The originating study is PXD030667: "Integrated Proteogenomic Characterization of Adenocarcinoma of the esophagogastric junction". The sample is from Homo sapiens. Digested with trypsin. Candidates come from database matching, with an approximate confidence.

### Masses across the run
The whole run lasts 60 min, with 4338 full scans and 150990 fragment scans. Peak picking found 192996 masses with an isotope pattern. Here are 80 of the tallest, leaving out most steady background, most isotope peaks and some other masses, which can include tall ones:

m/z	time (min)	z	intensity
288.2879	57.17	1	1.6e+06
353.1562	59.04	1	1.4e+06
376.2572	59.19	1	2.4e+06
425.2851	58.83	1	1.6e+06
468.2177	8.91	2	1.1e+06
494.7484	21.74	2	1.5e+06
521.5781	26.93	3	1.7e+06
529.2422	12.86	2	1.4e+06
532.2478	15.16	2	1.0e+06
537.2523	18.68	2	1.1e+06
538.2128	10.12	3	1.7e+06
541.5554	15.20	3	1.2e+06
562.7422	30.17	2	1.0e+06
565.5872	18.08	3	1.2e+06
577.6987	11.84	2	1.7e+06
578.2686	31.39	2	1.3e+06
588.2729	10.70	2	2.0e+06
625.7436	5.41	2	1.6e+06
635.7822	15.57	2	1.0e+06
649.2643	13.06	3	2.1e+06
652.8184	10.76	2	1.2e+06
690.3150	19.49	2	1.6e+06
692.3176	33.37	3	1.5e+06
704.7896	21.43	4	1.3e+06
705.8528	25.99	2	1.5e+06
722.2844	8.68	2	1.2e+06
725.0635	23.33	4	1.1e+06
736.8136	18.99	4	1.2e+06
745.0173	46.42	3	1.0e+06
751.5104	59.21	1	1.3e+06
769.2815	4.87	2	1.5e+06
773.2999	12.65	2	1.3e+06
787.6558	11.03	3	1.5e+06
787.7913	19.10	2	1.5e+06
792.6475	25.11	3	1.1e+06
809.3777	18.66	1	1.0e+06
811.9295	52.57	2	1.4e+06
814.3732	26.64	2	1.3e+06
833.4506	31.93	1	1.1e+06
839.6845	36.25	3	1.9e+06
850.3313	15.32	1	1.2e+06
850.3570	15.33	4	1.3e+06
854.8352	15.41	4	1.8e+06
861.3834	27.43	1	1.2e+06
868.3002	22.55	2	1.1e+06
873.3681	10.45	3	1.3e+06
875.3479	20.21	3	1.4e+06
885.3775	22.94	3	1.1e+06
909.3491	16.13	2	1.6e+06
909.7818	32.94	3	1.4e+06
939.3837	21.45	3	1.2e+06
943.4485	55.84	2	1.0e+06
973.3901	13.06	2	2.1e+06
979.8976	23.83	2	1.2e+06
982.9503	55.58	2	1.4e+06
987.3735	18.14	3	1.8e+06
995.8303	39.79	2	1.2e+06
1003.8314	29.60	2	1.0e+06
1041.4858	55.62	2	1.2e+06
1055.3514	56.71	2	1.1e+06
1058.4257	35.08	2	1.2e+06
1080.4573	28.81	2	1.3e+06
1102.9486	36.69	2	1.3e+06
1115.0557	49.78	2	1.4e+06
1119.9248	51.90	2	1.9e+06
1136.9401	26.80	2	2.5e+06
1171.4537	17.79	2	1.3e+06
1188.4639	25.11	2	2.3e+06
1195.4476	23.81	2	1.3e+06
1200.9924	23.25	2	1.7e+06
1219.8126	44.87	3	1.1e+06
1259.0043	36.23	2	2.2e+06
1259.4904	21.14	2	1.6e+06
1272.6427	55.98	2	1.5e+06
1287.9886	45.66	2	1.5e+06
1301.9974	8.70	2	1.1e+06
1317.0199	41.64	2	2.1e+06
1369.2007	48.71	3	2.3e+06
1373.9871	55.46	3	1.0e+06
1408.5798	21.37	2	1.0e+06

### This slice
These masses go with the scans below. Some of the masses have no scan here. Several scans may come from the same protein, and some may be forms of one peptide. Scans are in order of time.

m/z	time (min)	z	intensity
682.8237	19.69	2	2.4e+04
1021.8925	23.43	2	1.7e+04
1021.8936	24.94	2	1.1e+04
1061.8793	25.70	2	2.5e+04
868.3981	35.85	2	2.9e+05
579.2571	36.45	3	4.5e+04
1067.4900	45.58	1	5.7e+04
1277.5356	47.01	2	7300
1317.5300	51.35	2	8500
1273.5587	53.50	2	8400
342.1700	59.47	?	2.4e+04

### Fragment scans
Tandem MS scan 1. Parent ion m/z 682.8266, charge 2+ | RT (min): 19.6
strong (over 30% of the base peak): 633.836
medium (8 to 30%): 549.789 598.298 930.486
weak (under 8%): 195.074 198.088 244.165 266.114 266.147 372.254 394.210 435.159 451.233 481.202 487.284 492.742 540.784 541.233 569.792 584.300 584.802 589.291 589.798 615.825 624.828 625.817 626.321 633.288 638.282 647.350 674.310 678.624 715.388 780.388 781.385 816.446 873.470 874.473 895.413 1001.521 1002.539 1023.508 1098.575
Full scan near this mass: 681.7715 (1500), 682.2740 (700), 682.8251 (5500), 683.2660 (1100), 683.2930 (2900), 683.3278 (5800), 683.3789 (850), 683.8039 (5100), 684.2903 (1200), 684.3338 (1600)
Putative peptide: VS[+79.9663]PAGGTLDDKPK
Confidence: very strong
Source protein: HMG box transcription factor BBX (BBX, Q8WY36)
Ion assignments: y2 = 244.165, b3-H3PO4 = 266.147, y3 = 372.254, b5-H3PO4 = 394.210, b4 = 435.159, b6-H3PO4 = 451.233, y4 = 487.284, y10-NH3^2 = 492.742, y11-H2O^2 = 540.784, y11^2 = 549.789, y5-H2O = 584.300, y12^2 = 633.288, parent-H3PO4^2 = 633.836, parent-NH3^2 = 674.310, y6 = 715.388, b9-H3PO4 = 780.388, y7 = 816.446, y8 = 873.470, b10-H3PO4 = 895.413, y9 = 930.486, y10 = 1001.521, b11-H3PO4 = 1023.508, y11 = 1098.575

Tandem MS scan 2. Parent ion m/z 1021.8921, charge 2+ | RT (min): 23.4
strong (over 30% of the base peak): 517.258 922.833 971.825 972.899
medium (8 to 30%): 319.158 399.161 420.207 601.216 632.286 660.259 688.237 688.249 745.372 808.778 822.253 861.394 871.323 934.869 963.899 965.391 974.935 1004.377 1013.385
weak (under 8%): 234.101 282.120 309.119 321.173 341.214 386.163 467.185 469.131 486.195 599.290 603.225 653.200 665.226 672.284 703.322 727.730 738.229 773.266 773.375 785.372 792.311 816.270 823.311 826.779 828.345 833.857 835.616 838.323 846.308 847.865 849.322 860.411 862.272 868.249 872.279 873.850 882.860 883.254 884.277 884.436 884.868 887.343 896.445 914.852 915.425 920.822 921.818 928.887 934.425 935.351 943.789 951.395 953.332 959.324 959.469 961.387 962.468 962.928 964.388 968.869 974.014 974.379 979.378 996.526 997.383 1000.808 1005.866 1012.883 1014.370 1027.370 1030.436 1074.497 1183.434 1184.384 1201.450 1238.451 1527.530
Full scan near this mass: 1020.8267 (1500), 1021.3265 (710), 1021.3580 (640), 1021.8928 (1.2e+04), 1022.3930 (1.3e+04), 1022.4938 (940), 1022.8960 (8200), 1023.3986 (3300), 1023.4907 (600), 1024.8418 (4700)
Putative peptide: SSHSSDSGGS[+79.9663]DVDLDPTDGK
Confidence: strong
Other candidates: SSHSSDS[+79.9663]GGSDVDLDPTDGK (very weak)
Source protein: ETS-related transcription factor Elf-3 (ELF3, P78545)
Ion assignments, assuming the first: y3 = 319.158, b4 = 399.161, y4 = 420.207, b5 = 486.195, y5 = 517.258, b6 = 601.216, y6 = 632.286, a7 = 660.259, b7 = 688.249, y7 = 745.372, y8 = 860.411, b10-H3PO4 = 871.323, y18^2 = 934.869, y9 = 959.469, parent-H3PO4^2 = 972.899, parent-H2O^2 = 1012.883, parent-NH3^2 = 1013.385, y10 = 1074.497

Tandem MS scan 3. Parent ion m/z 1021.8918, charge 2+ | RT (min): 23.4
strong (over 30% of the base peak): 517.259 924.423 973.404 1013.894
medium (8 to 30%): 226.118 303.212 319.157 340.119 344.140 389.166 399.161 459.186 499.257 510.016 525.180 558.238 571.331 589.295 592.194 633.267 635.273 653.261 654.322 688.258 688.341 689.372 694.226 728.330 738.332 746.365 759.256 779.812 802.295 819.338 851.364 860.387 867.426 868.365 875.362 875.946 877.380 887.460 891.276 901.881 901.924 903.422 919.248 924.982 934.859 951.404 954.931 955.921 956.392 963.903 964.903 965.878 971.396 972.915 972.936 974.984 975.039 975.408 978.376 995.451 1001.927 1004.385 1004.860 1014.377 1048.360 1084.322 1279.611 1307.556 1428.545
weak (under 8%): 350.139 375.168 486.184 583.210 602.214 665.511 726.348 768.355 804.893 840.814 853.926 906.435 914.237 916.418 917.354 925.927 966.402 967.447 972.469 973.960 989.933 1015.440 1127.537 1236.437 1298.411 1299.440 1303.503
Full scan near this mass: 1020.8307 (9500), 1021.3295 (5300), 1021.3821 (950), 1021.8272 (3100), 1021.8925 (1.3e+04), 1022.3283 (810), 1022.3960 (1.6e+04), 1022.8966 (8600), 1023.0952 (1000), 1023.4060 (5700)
Same precursor as scan 2 and at about the same time. Shared peaks include that scan's b4, b7, y3, y5 and y18^2.
Putative peptide: SSHSSDSGGS[+79.9663]DVDLDPTDGK
Confidence: strong
Other candidates: SSHSS[+79.9663]DSGGSDVDLDPTDGK (very weak)
Source protein: ETS-related transcription factor Elf-3 (ELF3, P78545)
Ion assignments, assuming the first: y3 = 319.157, b4 = 399.161, y5-H2O = 499.257, y5 = 517.259, b6-H2O = 583.210, b12^2 = 592.194, b7 = 688.258, b9 = 802.295, y8 = 860.387, y18^2 = 934.859, parent-H3PO4^2 = 972.915, y19^2 = 978.376, b11 = 1084.322, b13 = 1298.411, b15-H3PO4 = 1428.545

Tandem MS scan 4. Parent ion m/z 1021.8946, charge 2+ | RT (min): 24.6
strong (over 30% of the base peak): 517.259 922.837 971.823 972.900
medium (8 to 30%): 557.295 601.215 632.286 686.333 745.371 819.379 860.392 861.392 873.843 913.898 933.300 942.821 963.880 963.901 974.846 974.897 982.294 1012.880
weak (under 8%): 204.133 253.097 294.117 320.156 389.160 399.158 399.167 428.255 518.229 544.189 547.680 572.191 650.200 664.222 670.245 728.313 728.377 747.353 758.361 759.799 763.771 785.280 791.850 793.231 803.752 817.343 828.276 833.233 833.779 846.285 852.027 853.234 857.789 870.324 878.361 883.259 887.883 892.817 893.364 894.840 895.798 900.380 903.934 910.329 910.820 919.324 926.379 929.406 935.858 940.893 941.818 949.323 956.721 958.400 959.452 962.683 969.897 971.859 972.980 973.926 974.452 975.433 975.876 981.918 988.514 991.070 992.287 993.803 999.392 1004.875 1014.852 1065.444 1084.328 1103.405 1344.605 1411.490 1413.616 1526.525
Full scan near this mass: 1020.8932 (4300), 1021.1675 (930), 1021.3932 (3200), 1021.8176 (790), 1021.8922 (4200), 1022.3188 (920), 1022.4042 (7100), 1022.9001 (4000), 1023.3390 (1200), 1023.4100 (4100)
Same precursor as scan 2. A modification may sit on another residue here, which would move the fragments between the two sites. Shared peaks include scan 2's b4, b6, y5, y6, y7, y8 and y9.
Putative peptide: SSHSSDS[+79.9663]GGSDVDLDPTDGK
Confidence: weak
Other candidates: SSHSSDSGGS[+79.9663]DVDLDPTDGK (weak)
Source protein: ETS-related transcription factor Elf-3 (ELF3, P78545)
Ion assignments, assuming the first: y2 = 204.133, b3-H2O = 294.117, b4 = 399.158, y5 = 517.259, b6 = 601.215, y6 = 632.286, b7-H3PO4 = 670.245, y7 = 745.371, b15^2 = 763.771, y17-H3PO4^2 = 817.343, y8 = 860.392, y19-H3PO4^2 = 929.406, y9 = 959.452, parent-H3PO4^2 = 972.900, parent-H2O^2 = 1012.880, b11 = 1084.328, y14-H3PO4 = 1344.605, b14 = 1411.490, b15 = 1526.525

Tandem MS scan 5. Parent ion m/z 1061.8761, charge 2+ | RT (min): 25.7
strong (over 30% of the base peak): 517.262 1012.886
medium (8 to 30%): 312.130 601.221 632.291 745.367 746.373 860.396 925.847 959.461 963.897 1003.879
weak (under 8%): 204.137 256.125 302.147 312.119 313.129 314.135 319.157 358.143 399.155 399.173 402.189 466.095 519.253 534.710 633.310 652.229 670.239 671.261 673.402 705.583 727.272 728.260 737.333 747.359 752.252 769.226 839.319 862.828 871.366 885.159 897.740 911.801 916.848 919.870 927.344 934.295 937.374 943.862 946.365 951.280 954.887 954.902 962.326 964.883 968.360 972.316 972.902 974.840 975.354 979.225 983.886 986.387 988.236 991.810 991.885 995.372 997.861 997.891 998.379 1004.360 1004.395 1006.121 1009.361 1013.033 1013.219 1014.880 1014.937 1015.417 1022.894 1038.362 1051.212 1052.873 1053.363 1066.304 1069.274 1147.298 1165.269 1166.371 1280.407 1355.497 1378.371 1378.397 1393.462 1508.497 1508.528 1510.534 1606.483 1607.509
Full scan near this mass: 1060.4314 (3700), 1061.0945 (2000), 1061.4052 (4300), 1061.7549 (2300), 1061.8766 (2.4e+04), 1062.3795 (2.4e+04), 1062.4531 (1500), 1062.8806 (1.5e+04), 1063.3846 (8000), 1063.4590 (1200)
Relative to scan 2, the neutral mass is about 79.97 Da heavier. The peaks in common include scan 2's b4, b6, y3, y5, y6, y7, y8 and y9. Shifted by that mass, divided by the ion's charge: scan 2's y18^2 to 974.840.
Putative peptide: SSHSSDS[+79.9663]GGS[+79.9663]DVDLDPTDGK
Confidence: strong
Source protein: ETS-related transcription factor Elf-3 (ELF3, P78545)
Ion assignments: y2 = 204.137, b3 = 312.130, internal DPT = 314.135, y3 = 319.157, b4 = 399.155, y4-H2O = 402.189, y5 = 517.262, b6 = 601.221, y6 = 632.291, b7-H3PO4 = 670.239, b8-H3PO4 = 727.272, y7 = 745.367, y8 = 860.396, y18-H3PO4^2 = 925.847, b10-H3PO4 = 951.280, y9 = 959.461, y18^2 = 974.840, y19-H2O^2 = 1009.361, parent-H3PO4^2 = 1012.886, parent-H2O^2 = 1052.873, parent-NH3^2 = 1053.363, b11-H3PO4 = 1066.304, b13-H3PO4 = 1280.407, b13 = 1378.371, b14-H3PO4 = 1393.462, b15-H3PO4 = 1508.528, b15 = 1606.483

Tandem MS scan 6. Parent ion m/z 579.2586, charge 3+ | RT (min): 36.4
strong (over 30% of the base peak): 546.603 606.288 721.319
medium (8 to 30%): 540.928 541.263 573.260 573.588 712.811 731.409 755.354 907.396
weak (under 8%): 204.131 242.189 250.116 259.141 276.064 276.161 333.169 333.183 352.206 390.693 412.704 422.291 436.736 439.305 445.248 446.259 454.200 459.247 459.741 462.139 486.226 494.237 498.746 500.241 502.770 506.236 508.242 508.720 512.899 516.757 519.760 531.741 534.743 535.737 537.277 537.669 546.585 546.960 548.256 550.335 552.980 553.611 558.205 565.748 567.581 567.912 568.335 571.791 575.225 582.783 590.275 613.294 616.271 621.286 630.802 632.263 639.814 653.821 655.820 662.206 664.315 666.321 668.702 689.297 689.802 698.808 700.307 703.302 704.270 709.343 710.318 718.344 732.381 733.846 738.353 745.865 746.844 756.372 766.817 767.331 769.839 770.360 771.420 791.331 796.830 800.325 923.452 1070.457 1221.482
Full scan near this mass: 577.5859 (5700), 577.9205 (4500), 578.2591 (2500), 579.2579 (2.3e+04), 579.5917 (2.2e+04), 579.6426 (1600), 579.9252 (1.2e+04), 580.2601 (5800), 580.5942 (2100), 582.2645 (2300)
Putative peptide: KLS[+79.9663]KEYWDC[+57.0215]LEGK
Confidence: very strong
Source protein: ETS-related transcription factor Elf-3 (ELF3, P78545)
Ion assignments: y2 = 204.131, b2 = 242.189, internal DC[+57.0215] = 276.064, y3 = 333.183, b4-H3PO4 = 439.305, y4 = 446.259, y7^2 = 454.200, b7-H3PO4^2 = 459.247, b7^2 = 508.242, b8-H3PO4^2 = 516.757, y8^2 = 535.737, b4 = 537.277, parent-H3PO4^3 = 546.603, b8^2 = 565.748, b5-H3PO4 = 568.335, parent-H2O^3 = 573.260, parent-NH3^3 = 573.588, internal WDC[+57.0215]L = 575.225, y5 = 606.288, y10^2 = 664.315, b5 = 666.321, y11-H3PO4^2 = 698.808, y6-H2O = 703.302, y6 = 721.319, b6-H3PO4 = 731.409, y12-H3PO4^2 = 755.354, b11^2 = 766.817, y7 = 907.396, y8 = 1070.457

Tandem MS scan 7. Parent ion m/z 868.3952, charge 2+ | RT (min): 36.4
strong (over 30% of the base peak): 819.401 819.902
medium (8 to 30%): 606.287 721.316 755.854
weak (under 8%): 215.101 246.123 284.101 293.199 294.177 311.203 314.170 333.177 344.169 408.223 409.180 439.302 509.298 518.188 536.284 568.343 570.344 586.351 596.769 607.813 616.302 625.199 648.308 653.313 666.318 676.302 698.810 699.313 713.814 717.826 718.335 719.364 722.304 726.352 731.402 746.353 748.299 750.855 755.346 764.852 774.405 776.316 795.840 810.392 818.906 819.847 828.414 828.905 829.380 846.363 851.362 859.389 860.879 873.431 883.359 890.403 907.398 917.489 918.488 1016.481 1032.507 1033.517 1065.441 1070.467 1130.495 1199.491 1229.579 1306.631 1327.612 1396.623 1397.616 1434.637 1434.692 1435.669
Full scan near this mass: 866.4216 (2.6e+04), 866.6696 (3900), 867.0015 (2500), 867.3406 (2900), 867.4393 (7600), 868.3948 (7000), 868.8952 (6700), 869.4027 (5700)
The same neutral mass as scan 6, in a different charge state and at about the same time. The peaks in common include that scan's b5, y3, y5, y6, y7 and y8.
Putative peptide: KLS[+79.9663]KEYWDC[+57.0215]LEGK
Confidence: very strong
Source protein: ETS-related transcription factor Elf-3 (ELF3, P78545)
Ion assignments: b3-H3PO4 = 311.203, y3 = 333.177, b3 = 409.180, b4-H3PO4 = 439.302, internal DC[+57.0215]LE = 518.188, b5-H3PO4 = 568.343, b9-H3PO4^2 = 596.769, y5 = 606.287, b5-H2O = 648.308, b10-H3PO4^2 = 653.313, b5 = 666.318, y11-H3PO4^2 = 698.810, y11-H3PO4^2+i = 699.313, b11-H3PO4^2 = 717.826, b11-H3PO4^2+i = 718.335, y6 = 721.316, b6-H3PO4 = 731.402, b12-H3PO4^2 = 746.353, y12-H3PO4^2 = 755.346, y12-H3PO4^2+i = 755.854, y12-NH3^2 = 795.840, parent-H3PO4^2 = 819.401, parent-H3PO4^2+i = 819.902, b6 = 829.380, parent-H2O^2 = 859.389, y7 = 907.398, b7-H3PO4 = 917.489, b8-H3PO4 = 1032.507, y8 = 1070.467, b8 = 1130.495, y9 = 1199.491, y10 = 1327.612, y11-H3PO4 = 1396.623, b11-H3PO4 = 1434.692

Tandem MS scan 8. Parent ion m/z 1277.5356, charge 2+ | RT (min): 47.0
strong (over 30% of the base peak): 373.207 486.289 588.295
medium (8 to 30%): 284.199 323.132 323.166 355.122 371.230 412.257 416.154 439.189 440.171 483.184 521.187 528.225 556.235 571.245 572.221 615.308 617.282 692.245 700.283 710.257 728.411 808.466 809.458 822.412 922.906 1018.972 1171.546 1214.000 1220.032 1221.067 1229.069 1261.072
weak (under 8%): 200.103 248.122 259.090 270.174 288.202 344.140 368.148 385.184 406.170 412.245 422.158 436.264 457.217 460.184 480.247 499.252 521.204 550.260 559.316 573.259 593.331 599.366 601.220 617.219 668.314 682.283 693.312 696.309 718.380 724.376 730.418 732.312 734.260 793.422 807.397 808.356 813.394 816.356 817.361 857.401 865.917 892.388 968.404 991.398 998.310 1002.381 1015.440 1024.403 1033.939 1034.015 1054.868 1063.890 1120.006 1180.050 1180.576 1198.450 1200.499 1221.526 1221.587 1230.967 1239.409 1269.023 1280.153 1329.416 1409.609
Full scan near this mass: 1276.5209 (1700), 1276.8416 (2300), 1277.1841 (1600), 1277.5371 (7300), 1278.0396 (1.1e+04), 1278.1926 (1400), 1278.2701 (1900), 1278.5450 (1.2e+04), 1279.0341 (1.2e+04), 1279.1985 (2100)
Putative peptide: AQGQADESS[+79.9663]ENEEEEIELIPEK
Confidence: weak
Other candidates: AQGQADES[+79.9663]SENEEEEIELIPEK (weak)
Source protein: Jerky protein homolog-like (JRKL, Q9Y4A0)
Ion assignments, assuming the first: b2 = 200.103, b4-NH3 = 368.148, y3 = 373.207, b4 = 385.184, b5-NH3 = 439.189, y4 = 486.289, b6 = 571.245, y5 = 599.366, b7-H2O = 682.283, b7 = 700.283, y6 = 728.411, parent-NH3^2 = 1269.023

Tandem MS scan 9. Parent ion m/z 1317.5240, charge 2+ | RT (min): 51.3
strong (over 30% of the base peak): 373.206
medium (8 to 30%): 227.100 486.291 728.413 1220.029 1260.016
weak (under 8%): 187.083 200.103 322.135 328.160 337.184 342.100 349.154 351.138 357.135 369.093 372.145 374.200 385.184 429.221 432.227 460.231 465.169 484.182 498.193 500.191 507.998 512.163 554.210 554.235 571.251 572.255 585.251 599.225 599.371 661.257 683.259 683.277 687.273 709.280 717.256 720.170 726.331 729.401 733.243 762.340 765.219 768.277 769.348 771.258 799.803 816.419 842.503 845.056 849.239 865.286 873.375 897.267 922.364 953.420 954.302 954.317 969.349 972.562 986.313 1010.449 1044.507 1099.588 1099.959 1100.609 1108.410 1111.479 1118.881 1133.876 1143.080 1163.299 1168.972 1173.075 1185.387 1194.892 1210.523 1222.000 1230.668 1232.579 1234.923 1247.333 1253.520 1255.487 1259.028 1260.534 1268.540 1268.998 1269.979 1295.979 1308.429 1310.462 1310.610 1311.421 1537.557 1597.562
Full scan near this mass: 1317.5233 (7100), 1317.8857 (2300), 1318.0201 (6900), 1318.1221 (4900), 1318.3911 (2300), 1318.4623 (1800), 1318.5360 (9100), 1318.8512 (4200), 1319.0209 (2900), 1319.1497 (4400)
Putative peptide: AQGQADES[+79.9663]S[+79.9663]ENEEEEIELIPEK
Confidence: strong
Source protein: Jerky protein homolog-like (JRKL, Q9Y4A0)
Ion assignments: b2 = 200.103, y3 = 373.206, b4 = 385.184, y4 = 486.291, b6-NH3 = 554.210, b6 = 571.251, y5 = 599.371, b7-NH3 = 683.259, y6 = 728.413, y9 = 1099.588, y20-H3PO4^2 = 1168.972, parent-H3PO4^2 = 1268.540, b12-H3PO4 = 1308.429

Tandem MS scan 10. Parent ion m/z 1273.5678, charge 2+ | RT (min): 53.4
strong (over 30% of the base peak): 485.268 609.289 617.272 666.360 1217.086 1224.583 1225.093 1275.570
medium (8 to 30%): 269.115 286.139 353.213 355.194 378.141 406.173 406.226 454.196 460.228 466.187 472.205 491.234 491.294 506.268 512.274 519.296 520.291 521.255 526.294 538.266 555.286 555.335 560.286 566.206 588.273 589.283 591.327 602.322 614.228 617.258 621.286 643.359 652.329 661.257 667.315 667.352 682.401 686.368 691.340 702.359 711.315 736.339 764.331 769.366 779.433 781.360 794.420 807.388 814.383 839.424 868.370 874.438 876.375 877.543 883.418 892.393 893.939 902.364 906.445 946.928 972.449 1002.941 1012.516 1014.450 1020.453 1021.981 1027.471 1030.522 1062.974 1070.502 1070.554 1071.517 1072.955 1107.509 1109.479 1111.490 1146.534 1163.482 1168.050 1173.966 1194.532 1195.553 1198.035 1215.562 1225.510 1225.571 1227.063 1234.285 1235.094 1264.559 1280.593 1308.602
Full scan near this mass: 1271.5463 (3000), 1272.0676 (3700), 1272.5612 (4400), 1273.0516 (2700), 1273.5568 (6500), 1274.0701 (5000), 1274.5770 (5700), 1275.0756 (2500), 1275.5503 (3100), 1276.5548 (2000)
Putative peptide: [-17.0265]-QKS[+79.9663]PLFQFAEISSSTSHSDASTK
Confidence: very strong
Source protein: HMG box transcription factor BBX (BBX, Q8WY36)
Ion assignments: internal S[+79.9663]PL = 378.141, y4 = 406.226, b5-H3PO4 = 519.296, y5 = 521.255, b5 = 617.272, b6-H3PO4 = 666.360, b12-H2O^2 = 711.315, a6 = 736.339, b6 = 764.331, b7-H3PO4 = 794.420, y8-H2O = 814.383, b7 = 892.393, b9-H3PO4 = 1012.516, y10 = 1020.453, y19^2 = 1021.981, y20^2 = 1070.502, y11 = 1107.509, y12 = 1194.532, parent-H3PO4^2 = 1224.583, parent-H2O^2 = 1264.559

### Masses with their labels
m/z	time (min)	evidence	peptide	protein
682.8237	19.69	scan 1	VS[+79.9663]PAGGTLDDKPK	BBX
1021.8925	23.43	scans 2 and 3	SSHSSDSGGS[+79.9663]DVDLDPTDGK (site uncertain)	ELF3
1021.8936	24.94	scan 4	SSHSSDS[+79.9663]GGSDVDLDPTDGK (site uncertain)	ELF3
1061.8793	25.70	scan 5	SSHSSDS[+79.9663]GGS[+79.9663]DVDLDPTDGK	ELF3
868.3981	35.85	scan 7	KLS[+79.9663]KEYWDC[+57.0215]LEGK	ELF3
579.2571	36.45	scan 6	KLS[+79.9663]KEYWDC[+57.0215]LEGK	ELF3
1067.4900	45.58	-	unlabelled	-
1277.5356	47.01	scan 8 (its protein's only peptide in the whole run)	AQGQADESS[+79.9663]ENEEEEIELIPEK (site uncertain)	JRKL (rests on one peptide)
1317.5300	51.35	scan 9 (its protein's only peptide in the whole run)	AQGQADES[+79.9663]S[+79.9663]ENEEEEIELIPEK	JRKL (rests on one peptide)
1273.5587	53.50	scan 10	[-17.0265]-QKS[+79.9663]PLFQFAEISSSTSHSDASTK	BBX
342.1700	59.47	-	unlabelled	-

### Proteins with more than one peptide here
- Scans 1 and 10: 2 peptides of HMG box transcription factor BBX (BBX, Q8WY36). These scans cover residues 241-263 and 843-855 of its 941 residues.
- Scans 2, 3, 4, 5, 6 and 7: 2 peptides of ETS-related transcription factor Elf-3 (ELF3, P78545). These scans cover residues 206-225 and 252-264 of its 371 residues.